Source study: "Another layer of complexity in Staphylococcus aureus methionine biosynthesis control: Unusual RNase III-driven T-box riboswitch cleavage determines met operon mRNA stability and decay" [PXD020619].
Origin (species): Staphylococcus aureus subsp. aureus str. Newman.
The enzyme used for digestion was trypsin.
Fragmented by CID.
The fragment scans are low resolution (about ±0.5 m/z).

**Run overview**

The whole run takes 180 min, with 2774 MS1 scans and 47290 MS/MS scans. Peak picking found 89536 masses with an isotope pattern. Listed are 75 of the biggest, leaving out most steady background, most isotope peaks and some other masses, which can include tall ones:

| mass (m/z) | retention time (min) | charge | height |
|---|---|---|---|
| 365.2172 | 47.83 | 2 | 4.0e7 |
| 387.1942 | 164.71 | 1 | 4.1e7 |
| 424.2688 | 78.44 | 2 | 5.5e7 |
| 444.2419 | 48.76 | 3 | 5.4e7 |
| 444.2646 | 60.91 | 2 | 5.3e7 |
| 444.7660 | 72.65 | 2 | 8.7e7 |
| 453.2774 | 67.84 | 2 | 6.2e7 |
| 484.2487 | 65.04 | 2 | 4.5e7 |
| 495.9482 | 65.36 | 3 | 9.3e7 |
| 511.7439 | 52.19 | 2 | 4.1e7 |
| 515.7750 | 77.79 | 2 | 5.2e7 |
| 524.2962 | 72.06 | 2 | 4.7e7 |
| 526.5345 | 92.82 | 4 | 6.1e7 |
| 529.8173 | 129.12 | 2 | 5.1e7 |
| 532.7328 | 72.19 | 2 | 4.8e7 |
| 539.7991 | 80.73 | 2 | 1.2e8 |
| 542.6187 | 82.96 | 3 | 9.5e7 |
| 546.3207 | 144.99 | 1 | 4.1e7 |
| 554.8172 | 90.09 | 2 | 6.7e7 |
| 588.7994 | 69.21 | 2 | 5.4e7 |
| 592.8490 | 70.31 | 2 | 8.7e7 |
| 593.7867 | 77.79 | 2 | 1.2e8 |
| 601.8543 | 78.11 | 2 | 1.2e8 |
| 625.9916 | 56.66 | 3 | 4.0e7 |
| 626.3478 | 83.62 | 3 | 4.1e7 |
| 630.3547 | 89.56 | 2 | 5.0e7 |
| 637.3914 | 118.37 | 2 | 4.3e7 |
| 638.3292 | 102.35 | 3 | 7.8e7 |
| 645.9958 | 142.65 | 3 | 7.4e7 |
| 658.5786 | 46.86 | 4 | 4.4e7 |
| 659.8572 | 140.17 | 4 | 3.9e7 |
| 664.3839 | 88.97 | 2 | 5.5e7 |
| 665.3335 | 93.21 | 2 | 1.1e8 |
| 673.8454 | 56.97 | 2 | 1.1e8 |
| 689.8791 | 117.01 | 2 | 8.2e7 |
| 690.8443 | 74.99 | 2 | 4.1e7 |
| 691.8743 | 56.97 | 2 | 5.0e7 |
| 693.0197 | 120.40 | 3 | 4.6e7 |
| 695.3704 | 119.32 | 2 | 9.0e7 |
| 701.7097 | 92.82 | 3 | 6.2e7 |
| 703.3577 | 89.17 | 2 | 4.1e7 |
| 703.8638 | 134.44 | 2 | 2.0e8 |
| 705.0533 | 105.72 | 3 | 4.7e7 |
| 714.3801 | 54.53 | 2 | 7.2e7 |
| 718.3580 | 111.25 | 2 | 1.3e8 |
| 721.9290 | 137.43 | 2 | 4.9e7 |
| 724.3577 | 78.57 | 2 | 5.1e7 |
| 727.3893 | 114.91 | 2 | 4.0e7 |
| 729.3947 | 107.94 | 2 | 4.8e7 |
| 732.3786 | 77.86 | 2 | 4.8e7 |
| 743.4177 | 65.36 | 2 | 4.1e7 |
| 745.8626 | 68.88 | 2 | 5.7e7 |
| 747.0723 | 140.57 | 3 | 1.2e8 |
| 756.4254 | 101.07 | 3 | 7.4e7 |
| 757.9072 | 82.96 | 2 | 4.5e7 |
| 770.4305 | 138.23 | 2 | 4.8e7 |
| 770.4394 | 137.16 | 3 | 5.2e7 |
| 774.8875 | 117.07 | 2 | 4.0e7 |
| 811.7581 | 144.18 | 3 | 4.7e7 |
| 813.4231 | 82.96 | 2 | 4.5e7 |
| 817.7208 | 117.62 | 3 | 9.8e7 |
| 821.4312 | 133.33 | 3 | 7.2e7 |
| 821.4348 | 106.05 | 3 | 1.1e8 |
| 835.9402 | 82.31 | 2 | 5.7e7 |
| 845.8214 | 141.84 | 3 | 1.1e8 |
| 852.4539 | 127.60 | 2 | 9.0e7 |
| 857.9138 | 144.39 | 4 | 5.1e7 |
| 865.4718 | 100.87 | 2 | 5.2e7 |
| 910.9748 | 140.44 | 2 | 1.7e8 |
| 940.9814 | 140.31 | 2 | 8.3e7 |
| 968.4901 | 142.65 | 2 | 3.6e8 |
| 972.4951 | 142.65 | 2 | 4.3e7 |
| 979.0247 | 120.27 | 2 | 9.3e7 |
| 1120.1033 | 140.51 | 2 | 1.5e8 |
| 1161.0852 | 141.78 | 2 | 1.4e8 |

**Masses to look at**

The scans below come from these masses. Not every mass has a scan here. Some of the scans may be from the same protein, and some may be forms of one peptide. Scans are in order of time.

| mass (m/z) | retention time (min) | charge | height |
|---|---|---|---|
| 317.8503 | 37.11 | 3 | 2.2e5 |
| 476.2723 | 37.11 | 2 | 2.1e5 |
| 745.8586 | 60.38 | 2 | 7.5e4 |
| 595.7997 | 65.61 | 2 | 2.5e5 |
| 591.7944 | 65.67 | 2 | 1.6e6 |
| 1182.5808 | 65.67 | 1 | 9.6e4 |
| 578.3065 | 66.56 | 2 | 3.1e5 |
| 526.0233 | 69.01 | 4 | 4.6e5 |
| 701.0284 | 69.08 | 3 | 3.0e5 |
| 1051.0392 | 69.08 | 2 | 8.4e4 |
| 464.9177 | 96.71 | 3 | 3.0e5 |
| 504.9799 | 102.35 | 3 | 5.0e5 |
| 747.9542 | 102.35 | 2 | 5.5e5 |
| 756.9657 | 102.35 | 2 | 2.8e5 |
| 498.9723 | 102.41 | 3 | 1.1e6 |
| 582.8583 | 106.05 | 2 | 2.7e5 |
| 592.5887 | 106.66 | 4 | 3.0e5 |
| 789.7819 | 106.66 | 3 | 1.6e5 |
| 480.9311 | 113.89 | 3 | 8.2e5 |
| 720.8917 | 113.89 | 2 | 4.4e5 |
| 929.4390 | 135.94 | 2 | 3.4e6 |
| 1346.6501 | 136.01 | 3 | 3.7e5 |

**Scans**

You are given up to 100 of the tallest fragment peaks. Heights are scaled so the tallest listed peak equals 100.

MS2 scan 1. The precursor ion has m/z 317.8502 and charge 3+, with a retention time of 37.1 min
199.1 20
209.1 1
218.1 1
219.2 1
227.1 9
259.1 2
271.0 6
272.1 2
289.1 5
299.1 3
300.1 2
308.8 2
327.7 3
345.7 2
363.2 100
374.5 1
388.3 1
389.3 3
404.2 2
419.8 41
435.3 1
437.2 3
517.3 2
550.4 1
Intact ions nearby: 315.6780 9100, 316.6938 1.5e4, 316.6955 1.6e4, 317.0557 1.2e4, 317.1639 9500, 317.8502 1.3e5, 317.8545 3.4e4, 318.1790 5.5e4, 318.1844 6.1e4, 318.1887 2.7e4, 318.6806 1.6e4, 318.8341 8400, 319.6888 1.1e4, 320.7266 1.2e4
Peptide call: LIAHLDNR
Confidence: confident, 99%
What each peak is:
ion	m/z
y6++	363.2
y7++	419.8
a2	199.1
b2	227.1
y2	289.1
b7++	389.3
y5++	327.7
y4	517.3
b4	435.3

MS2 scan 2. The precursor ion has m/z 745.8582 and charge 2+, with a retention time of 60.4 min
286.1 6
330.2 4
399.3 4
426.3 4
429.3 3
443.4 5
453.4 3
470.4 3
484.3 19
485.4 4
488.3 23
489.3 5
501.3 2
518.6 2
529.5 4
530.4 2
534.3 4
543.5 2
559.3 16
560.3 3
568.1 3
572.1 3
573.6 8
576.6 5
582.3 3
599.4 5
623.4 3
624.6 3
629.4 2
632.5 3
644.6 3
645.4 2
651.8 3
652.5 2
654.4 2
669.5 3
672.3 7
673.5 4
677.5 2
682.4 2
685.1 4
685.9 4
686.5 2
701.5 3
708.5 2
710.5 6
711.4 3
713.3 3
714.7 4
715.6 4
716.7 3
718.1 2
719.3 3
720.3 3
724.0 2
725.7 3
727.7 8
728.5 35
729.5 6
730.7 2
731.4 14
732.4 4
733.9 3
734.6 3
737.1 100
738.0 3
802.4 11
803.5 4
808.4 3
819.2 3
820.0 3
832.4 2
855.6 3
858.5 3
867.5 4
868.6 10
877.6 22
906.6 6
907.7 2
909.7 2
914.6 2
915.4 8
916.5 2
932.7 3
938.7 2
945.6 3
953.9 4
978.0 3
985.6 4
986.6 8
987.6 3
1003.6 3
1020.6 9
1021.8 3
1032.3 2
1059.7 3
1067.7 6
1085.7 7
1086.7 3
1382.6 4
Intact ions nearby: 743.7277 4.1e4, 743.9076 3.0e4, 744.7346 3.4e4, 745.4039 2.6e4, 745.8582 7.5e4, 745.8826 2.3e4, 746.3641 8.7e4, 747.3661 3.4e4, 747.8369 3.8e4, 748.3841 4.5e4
Peptide call: QQDVNYALAPEDK
Confidence: confident, 99%
What each peak is:
ion	m/z
precursor-H2O++	737.1
y4	488.3
y5	559.3
b6-NH3	731.4
b7-NH3	802.4
y9	1020.6
b9-NH3	986.6
b8-NH3	915.4
y6	672.3
a4	443.4
y4 13C	489.3
b7-NH3 13C	803.5
b6-NH3 13C	732.4
b9-H2O	985.6
b9-NH3 13C	987.6
b9	1003.6
b8-H2O	914.6
y6-H2O	654.4
b8-NH3 13C	916.5

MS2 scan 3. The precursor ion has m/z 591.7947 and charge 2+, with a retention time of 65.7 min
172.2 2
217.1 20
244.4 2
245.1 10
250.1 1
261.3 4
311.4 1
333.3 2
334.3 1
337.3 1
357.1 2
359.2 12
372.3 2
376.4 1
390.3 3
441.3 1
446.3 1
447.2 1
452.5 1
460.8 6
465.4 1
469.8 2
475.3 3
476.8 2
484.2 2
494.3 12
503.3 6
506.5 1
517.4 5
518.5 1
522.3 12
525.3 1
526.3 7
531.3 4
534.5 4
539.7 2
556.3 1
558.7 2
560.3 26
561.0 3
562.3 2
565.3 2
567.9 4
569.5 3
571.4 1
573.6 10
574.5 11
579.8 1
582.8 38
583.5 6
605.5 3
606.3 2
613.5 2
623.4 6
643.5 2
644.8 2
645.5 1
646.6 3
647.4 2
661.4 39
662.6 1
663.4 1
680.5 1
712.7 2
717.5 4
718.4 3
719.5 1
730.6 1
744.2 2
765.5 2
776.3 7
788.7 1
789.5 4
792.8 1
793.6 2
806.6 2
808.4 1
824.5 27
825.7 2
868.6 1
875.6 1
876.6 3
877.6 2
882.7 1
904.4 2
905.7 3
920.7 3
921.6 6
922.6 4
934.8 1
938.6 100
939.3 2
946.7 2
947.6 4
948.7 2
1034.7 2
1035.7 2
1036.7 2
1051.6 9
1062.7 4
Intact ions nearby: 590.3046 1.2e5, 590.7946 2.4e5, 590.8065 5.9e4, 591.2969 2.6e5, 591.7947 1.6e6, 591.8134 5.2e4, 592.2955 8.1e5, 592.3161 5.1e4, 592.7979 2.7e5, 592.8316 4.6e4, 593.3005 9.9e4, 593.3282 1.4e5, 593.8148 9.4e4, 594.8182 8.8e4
Peptide call: MLNYTGLENK
Confidence: confident, 99%
What each peak is:
ion	m/z
y8	938.6
y6	661.4
precursor-H2O++	582.8
y7	824.5
y5	560.3
a2	217.1
b3	359.2
a4	494.3
b4	522.3
b2	245.1
y9	1051.6
b7-NH3	776.3
y9++	526.3
b5	623.4
y4	503.3
y2	261.3
b5-H2O	605.5
y3	390.3
y6-H2O	643.5
y8++	469.8
y7 13C	825.7
y6 13C	662.6

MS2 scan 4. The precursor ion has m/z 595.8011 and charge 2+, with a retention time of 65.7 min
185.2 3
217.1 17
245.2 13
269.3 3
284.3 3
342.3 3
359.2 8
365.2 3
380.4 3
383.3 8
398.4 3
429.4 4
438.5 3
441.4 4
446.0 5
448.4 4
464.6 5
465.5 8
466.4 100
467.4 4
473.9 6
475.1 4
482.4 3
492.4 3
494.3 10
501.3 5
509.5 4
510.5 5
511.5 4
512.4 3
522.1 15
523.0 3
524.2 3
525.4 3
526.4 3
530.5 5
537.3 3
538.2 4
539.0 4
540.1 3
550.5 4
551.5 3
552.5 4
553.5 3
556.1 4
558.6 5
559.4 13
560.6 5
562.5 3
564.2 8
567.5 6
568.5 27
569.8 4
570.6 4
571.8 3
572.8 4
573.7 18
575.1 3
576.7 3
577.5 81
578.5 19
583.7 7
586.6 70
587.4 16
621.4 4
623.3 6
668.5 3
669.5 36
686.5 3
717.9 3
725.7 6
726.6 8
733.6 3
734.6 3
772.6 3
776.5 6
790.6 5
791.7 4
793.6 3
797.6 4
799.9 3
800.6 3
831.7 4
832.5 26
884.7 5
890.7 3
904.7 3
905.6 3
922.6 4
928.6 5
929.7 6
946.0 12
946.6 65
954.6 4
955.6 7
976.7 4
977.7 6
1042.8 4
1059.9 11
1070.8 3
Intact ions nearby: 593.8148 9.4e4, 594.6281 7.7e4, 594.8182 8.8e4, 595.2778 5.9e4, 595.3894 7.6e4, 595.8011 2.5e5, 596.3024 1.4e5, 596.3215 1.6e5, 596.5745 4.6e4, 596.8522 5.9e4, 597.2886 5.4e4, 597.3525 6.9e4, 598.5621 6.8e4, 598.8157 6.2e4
Against scan 3, the neutral mass is about 8.01 Da heavier. Shared peaks include scan 3's b2, b3 and b5. Moved by the same mass: scan 3's y2 to 269.3, y3 to 398.4, y5 to 568.5, y6 to 669.5, y7 to 832.5.
Peptide call: MLNYTGLENK[Label:13C(6)15N(2)]
Confidence: confident, 99%
What each peak is:
ion	m/z
precursor-H2O++	586.6
y8	946.6
y6	669.5
y5	568.5
y7	832.5
a2	217.1
b2	245.2
y9	1059.9
a4 or y4-NH3	494.3
b3	359.2
b5	623.3
b7-NH3	776.5
y8-H2O	928.6
b8	922.6
y5-H2O	550.5
y3	398.4
b3-NH3	342.3
y2	269.3
b7	793.6

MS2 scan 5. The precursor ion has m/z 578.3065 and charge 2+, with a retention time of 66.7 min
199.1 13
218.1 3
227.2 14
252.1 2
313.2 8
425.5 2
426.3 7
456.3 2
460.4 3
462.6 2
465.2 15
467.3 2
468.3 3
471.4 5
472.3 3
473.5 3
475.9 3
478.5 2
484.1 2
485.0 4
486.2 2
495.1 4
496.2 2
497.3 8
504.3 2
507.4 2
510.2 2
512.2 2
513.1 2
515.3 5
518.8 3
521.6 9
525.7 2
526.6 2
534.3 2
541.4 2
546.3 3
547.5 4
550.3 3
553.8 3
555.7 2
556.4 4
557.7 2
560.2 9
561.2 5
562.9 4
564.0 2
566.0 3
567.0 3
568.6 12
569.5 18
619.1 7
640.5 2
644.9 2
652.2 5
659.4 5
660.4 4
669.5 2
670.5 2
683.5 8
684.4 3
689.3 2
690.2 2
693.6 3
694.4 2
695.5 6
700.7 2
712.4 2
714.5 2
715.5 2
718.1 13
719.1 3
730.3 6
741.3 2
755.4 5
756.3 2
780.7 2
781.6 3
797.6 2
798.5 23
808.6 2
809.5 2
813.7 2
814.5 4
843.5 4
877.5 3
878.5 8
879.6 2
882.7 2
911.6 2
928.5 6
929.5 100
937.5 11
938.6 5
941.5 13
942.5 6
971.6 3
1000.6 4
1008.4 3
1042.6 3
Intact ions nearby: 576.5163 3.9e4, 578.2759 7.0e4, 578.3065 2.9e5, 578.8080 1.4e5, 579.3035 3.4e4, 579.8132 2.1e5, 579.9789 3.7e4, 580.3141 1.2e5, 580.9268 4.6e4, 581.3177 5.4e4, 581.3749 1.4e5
Peptide call: IIMDDAAIQR[Label:13C(6)15N(4)]
Confidence: confident, 99%
What each peak is:
ion	m/z
y8	929.5
y7	798.5
precursor-H2O++	569.5
y8++	465.2
b2	227.2
a2	199.1
y9++	521.6
y6	683.5
y4	497.3
y2	313.2
y3	426.3
b7	730.3
b6	659.4
b8	843.5
y9	1042.6
y6 13C	684.4
b9	971.6
b7-H2O	712.4
y8-H2O	911.6

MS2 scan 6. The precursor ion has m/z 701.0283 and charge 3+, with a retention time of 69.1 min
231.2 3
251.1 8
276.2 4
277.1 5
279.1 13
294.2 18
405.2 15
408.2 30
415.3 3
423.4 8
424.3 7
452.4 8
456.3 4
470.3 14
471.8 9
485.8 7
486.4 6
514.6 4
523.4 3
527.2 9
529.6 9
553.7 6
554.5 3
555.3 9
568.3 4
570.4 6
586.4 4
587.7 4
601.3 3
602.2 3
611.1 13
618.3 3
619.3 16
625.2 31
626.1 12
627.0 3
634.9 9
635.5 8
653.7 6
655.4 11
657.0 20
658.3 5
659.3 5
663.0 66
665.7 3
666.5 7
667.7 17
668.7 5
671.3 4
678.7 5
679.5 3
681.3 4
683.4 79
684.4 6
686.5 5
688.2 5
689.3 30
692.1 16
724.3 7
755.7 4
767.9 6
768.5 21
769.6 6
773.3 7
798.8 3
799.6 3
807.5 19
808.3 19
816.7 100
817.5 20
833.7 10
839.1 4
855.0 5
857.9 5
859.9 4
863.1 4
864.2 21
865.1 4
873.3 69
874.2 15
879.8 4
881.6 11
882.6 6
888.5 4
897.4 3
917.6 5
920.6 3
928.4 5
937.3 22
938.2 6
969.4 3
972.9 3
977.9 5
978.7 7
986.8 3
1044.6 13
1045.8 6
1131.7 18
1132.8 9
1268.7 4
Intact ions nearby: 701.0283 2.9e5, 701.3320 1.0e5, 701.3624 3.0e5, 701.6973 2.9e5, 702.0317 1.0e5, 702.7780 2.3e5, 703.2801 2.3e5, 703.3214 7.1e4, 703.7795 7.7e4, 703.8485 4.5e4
Peptide call: DLKLPEHHSYIISYNGSK
Confidence: confident, 99%
What each peak is:
ion	m/z
y14++	816.7
y15++	873.3
y17+++	663.0
y16+++	625.2
y16++	937.3
y15-H2O++	864.2
y7	768.5
y14-H2O++	807.5
y10	1131.7
b11++	667.7
y4	405.2
b4	470.3
b10++	611.1
y9	1044.6
y8	881.6
y6	655.4
b7	833.7
b9++	529.6
y11++	634.9
y10 13C	1132.8
b4-H2O	452.4
y7 13C	769.6
y9 13C	1045.8
y8 13C	882.6
y5	568.3
y11	1268.7
b6-NH3	679.5

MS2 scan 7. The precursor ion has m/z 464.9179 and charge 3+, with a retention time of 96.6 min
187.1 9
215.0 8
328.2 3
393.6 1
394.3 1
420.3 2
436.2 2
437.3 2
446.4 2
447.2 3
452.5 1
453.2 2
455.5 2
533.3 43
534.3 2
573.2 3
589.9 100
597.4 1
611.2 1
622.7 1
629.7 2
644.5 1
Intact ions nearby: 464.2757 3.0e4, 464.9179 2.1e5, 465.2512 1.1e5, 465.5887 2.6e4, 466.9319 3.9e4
Peptide call: DVLPEDIVDIHK
Confidence: probable, 90%
What each peak is:
ion	m/z
y10++	589.9
y9++	533.3
a2	187.1
b2	215.0
b3	328.2

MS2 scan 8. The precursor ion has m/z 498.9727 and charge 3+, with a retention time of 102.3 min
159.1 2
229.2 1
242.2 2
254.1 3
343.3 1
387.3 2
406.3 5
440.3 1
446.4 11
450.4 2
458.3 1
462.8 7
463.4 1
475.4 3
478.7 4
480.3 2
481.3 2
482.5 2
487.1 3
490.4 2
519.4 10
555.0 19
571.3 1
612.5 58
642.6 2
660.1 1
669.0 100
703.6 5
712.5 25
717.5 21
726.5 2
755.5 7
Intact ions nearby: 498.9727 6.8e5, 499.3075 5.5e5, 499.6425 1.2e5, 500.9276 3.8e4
Peptide call: ASLDAILLNARPIK
Confidence: confident, 99%
What each peak is:
ion	m/z
y12++	669.0
y11++	612.5
y13++	712.5
y10++	555.0
y12+++	446.4
y9++	519.4
y8++	462.8
y13-H2O++	703.6
y7++	406.3
y13+++	475.4
b3-H2O	254.1
y2-H2O	242.2

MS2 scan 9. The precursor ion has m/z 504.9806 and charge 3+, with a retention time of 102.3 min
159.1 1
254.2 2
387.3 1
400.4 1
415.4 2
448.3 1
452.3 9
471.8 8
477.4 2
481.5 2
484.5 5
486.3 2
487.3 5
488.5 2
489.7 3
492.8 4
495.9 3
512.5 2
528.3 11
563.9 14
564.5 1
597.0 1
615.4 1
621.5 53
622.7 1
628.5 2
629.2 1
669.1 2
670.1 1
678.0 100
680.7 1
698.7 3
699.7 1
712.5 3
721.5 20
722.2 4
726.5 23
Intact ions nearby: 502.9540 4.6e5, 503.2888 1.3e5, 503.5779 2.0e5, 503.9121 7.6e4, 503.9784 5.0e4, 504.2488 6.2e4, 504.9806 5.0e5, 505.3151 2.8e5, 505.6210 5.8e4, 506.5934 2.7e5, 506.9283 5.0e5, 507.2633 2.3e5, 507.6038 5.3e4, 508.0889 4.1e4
Compared with scan 8, the neutral mass is about 18.02 Da heavier. Shifted by that mass, divided by the ion's charge: that scan's y7++ to 415.4, y8++ to 471.8, y9++ to 528.3, y10++ to 563.9, y11++ to 621.5.
Peptide call: ASLDAILLNAR[Label:13C(6)15N(4)]PIK[Label:13C(6)15N(2)]
Confidence: confident, 99%
What each peak is:
ion	m/z
y12++	678.0
y11++	621.5
y13++	721.5
y10++	563.9
y9++	528.3
y12+++	452.3
y8++	471.8
y13-H2O++	712.5
b3-H2O	254.2
y12-H2O++	669.1
y7++	415.4

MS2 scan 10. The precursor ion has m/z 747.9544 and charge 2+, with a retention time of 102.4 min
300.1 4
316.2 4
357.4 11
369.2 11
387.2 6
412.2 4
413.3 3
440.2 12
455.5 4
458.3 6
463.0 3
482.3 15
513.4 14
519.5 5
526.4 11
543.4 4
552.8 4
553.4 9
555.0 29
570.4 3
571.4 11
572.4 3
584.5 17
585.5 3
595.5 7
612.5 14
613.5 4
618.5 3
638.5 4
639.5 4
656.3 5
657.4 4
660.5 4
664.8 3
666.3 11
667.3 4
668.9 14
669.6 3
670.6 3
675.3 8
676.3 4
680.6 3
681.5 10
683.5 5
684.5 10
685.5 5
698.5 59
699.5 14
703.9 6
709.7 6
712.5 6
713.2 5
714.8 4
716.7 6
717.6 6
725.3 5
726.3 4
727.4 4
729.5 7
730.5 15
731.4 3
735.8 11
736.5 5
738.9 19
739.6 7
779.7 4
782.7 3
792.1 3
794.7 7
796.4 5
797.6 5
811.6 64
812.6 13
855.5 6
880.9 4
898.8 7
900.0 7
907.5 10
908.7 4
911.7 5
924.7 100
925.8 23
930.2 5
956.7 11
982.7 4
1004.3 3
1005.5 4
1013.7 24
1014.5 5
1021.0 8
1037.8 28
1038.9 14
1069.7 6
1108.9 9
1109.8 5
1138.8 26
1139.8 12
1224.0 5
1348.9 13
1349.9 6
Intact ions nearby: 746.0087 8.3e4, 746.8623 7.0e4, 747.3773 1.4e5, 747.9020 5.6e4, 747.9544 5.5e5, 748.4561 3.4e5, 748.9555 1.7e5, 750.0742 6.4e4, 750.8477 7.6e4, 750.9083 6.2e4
The same neutral mass as scan 8, in a different charge state and at about the same time. The peaks in common include that scan's y10++, y11++, y12++ and y13++.
Peptide call: ASLDAILLNARPIK
Confidence: confident, 99%
What each peak is:
ion	m/z
y8	924.7
y7	811.6
y6	698.5
y10++	555.0
y9	1037.8
b11	1138.8
y8 13C	925.8
precursor-H2O++	738.9
y5	584.5
y6 13C	699.5
y9 13C	1038.9
y12++	668.9
y11++	612.5
y4	513.4
y7 13C	812.6
b13	1348.9
b11 13C	1139.8
b5-H2O	440.2
b6	571.4
b4-H2O	369.2
y3	357.4
y6-NH3	681.5
b7	684.5
y10	1108.9
b6-H2O	553.4
b4	387.2
b5	458.3
y13++	712.5
b13 13C	1349.9
y10 13C	1109.8
b8	797.6
b9	911.7
b7 13C	685.5
b10	982.7
a6	543.4
b6 13C	572.4
y5 13C	585.5
y6-H2O	680.6

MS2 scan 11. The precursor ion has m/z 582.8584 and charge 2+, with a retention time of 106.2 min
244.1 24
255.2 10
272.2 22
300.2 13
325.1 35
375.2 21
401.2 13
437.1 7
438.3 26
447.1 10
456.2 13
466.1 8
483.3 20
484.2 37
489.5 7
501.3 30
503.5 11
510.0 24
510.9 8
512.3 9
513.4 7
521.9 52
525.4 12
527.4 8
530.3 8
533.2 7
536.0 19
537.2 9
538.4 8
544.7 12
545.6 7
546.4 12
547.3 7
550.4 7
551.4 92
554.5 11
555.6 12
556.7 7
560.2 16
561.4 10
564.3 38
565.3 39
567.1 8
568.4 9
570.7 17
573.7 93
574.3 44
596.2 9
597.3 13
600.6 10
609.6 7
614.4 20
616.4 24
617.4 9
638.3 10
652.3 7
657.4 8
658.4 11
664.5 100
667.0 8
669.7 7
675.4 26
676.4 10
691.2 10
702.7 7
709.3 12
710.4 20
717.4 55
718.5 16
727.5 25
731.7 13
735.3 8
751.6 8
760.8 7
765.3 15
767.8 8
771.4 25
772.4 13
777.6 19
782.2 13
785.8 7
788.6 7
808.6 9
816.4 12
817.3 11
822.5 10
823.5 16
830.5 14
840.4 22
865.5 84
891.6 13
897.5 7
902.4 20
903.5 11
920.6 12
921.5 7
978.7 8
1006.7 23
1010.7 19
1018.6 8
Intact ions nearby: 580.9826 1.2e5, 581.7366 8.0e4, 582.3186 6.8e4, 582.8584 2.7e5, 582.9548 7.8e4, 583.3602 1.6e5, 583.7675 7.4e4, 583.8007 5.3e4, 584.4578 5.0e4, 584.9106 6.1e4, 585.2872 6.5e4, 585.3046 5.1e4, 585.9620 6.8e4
Peptide call: GTDNLILLGIK[Label:13C(6)15N(2)]
Confidence: confident, 99%
What each peak is:
ion	m/z
y6	664.5
precursor-H2O++	573.7
y5	551.4
b5-NH3	484.2
y3	325.1
b5	501.3
y4	438.3
b7	727.5
y9	1006.7
b8	840.4
b7-NH3	710.4
b6	614.4
y7	777.6
b10	1010.7
b8-NH3	823.5
b6-NH3	597.3
y8	891.6
y10++	554.5
b8-H2O	822.5
b9	897.5

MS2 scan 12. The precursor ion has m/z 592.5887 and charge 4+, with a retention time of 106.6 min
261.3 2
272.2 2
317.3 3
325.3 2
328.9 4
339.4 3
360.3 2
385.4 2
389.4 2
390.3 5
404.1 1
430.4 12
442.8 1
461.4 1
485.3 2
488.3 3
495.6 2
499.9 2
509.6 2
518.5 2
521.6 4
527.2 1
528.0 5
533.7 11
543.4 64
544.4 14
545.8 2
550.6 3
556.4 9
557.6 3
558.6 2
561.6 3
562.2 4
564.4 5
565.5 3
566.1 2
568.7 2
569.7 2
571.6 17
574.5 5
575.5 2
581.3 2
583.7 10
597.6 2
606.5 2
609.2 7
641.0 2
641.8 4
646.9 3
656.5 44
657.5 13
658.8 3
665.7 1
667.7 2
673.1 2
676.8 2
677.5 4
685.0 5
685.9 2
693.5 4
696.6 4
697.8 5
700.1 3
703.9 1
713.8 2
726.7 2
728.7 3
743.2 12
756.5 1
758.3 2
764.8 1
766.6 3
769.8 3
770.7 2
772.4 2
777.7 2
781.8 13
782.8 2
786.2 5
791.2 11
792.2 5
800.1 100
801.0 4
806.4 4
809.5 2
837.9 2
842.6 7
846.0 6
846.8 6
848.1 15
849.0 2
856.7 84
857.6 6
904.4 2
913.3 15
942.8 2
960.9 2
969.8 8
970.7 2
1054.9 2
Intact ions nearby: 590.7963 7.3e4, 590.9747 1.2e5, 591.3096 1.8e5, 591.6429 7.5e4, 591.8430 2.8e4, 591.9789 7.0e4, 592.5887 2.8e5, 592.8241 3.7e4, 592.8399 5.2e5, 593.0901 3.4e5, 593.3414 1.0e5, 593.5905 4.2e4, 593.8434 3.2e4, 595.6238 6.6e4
Peptide call: IAHEILEYNKGTDNLILLGIK
Confidence: confident, 99%
What each peak is:
ion	m/z
b14++	800.1
b15++	856.7
y5	543.4
y6	656.5
b15+++	571.6
b16++	913.3
y5 13C	544.4
y6 13C	657.5
y14++	781.8
y4	430.4
b13++	743.2
b14-H2O++	791.2
y15++	846.0
b5	564.4
b7	806.4
b6	677.5
y10++	550.6
y3	317.3
y7	769.8
b5 13C	565.5
y13++	700.1
y7 13C	770.7

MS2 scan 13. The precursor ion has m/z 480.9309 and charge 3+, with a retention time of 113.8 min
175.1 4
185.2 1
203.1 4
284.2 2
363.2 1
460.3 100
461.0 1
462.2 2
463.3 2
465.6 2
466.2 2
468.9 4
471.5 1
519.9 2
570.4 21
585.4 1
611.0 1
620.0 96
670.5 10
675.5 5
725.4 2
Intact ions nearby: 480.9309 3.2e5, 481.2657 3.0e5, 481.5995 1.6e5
Peptide call: TTVTSLIGDMFKK
Confidence: probable, 90%
What each peak is:
ion	m/z
y11++	620.0
y10++	570.4
y12++	670.5
a2	175.1
b2	203.1
y6	725.4
a5	462.2
y9++	519.9

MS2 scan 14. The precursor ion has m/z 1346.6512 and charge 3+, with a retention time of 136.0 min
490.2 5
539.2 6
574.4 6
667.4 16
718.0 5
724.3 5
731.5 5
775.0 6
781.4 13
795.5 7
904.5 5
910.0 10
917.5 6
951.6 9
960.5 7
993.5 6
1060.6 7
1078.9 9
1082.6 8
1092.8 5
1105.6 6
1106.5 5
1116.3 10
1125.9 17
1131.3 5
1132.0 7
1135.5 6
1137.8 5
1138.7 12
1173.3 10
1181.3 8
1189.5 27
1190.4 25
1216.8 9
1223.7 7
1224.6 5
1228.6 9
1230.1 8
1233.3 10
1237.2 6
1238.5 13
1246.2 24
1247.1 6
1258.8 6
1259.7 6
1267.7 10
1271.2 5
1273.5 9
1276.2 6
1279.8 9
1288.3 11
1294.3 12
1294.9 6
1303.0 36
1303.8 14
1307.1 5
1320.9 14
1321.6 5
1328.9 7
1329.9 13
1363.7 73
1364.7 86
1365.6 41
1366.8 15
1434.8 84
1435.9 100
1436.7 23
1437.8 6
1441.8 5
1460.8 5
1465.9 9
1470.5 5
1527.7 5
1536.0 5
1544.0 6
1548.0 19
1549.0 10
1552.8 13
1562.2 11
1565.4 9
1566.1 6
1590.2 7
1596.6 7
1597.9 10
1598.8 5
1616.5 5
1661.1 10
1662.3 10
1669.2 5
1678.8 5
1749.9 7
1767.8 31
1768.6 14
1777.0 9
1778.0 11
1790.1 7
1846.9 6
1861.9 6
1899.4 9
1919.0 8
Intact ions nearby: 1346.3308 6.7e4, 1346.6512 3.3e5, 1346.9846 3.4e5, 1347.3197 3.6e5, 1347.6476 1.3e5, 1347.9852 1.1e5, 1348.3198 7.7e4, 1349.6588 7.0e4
Peptide call: IKPFYMQPNPEN[Deamidated]EETVLC[Carbamidomethyl]ADLIAPEGYGEIIGGSER
Confidence: unlikely, 20%
Could also be: IKPFYMQPN[Deamidated]PENEETVLC[Carbamidomethyl]ADLIAPEGYGEIIGGSER (unlikely, 20%); IKPFYMQ[Deamidated]PNPENEETVLC[Carbamidomethyl]ADLIAPEGYGEIIGGSER (unlikely, 15%); IKPFYMQPNPENEETVLC[Carbamidomethyl]ADLIAPEGYGEIIGGSER at M+1 (unlikely, 10%)
What each peak is for the first candidate:
ion	m/z
y14	1434.8
y13	1363.7
b22++	1303.0
b31++	1767.8
b20++	1189.5
b21++	1246.2
y15	1548.0
y16	1661.1
y15 13C	1549.0
b10	1216.8
y32++	1777.0
b16	1919.0
b13++	795.5
y20++	1060.6
y29++	1566.1
y18	1846.9
y9	917.5
b12	1460.8
y11	1137.8
y14++	718.0
y7	731.5

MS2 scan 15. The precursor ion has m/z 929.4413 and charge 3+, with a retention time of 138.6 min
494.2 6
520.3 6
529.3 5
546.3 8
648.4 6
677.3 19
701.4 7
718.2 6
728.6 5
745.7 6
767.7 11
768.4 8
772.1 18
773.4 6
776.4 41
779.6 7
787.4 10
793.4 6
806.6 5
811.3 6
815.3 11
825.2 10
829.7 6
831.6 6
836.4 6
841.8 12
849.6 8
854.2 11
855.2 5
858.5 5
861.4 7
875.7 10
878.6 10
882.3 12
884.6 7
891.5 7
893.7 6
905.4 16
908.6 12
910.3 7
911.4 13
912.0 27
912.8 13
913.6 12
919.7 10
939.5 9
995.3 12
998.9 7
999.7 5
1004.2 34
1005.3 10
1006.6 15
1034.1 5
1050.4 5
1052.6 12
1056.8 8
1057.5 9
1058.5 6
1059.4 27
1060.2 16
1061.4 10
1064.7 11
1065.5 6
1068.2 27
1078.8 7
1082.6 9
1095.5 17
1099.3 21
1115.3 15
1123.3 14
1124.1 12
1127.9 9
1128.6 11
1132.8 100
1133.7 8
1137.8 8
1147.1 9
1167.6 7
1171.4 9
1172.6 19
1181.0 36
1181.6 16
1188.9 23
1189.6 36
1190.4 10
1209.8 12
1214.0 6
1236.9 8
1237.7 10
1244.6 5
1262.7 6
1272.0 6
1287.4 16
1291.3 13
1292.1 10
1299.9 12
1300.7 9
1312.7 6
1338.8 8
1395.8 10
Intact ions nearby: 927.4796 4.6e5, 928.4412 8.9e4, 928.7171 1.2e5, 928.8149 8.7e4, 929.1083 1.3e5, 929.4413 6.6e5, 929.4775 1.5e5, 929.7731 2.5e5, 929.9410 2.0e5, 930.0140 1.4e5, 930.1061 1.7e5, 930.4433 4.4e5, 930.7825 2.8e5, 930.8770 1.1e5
Peptide call: VSGDYFNLIDHNDGTMSFAVADVIGK at M+1
Confidence: possible, 60%
Could also be: VSGDYFN[Deamidated]LIDHNDGTMSFAVADVIGK (unlikely, 15%); VSGDYFNLIDHN[Deamidated]DGTMSFAVADVIGK (unlikely, 10%)
What each peak is for the first candidate:
ion	m/z
y21++	1132.8
y20++	1059.4
y10	1006.6
b15++	825.2
b21++	1127.9
y11	1137.8
y7	701.4
y16++	831.6
y13++	648.4
y22++	1214.0
b11-NH3	1244.6

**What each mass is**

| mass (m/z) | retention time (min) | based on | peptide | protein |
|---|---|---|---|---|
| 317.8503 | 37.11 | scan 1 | LIAHLDNR | agrA |
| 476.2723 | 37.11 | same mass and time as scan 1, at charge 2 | LIAHLDNR | agrA |
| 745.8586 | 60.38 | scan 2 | QQDVNYALAPEDK | tyrS |
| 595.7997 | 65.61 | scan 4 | MLNYTGLENK[Label:13C(6)15N(2)] | murD |
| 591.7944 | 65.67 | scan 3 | MLNYTGLENK | murD |
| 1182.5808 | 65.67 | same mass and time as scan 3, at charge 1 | MLNYTGLENK | murD |
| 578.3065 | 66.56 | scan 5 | IIMDDAAIQR[Label:13C(6)15N(4)] | pyrR |
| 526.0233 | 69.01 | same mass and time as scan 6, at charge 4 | DLKLPEHHSYIISYNGSK | Haloacid dehalogenase-like hydrolase (A0A0H3K7X2) |
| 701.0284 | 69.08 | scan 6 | DLKLPEHHSYIISYNGSK | Haloacid dehalogenase-like hydrolase (A0A0H3K7X2) |
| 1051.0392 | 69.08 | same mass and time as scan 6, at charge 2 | DLKLPEHHSYIISYNGSK | Haloacid dehalogenase-like hydrolase (A0A0H3K7X2) |
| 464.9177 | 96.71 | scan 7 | DVLPEDIVDIHK | rsbU |
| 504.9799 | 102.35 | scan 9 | ASLDAILLNAR[Label:13C(6)15N(4)]PIK[Label:13C(6)15N(2)] | pyrR |
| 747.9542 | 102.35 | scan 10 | ASLDAILLNARPIK | pyrR |
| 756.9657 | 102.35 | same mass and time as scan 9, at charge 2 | ASLDAILLNAR[Label:13C(6)15N(4)]PIK[Label:13C(6)15N(2)] | pyrR |
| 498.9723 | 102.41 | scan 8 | ASLDAILLNARPIK | pyrR |
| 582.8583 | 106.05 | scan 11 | GTDNLILLGIK[Label:13C(6)15N(2)] | pyrR |
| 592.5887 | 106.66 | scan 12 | IAHEILEYNKGTDNLILLGIK | pyrR |
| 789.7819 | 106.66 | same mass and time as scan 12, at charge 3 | IAHEILEYNKGTDNLILLGIK | pyrR |
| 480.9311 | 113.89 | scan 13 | TTVTSLIGDMFKK | murD |
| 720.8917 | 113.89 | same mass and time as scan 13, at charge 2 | TTVTSLIGDMFKK | murD |
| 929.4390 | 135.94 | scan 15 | VSGDYFNLIDHNDGTMSFAVADVIGK at M+1 (modification uncertain) | rsbU |
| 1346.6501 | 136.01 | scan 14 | IKPFYMQPNPEN[Deamidated]EETVLC[Carbamidomethyl]ADLIAPEGYGEIIGGSER (only a guess) | asnS, if the peptide is right |

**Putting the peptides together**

- Scans 3, 4 and 13: 2 peptides of UDP-N-acetylmuramoylalanine--D-glutamate ligase (murD, A6QG83). These scans cover residues 1-10 and 123-135 of its 449 residues.
- Scans 5, 8, 9, 10, 11 and 12: 4 peptides of Bifunctional protein PyrR (pyrR, A6QG99). These scans cover residues 5-14, 19-39 and 113-126 of its 175 residues.
- Scans 7 and 15: 2 peptides of Sigma factor sigB regulation protein (rsbU, A0A0H3KE27). These scans cover residues 39-50 and 131-156 of its 333 residues.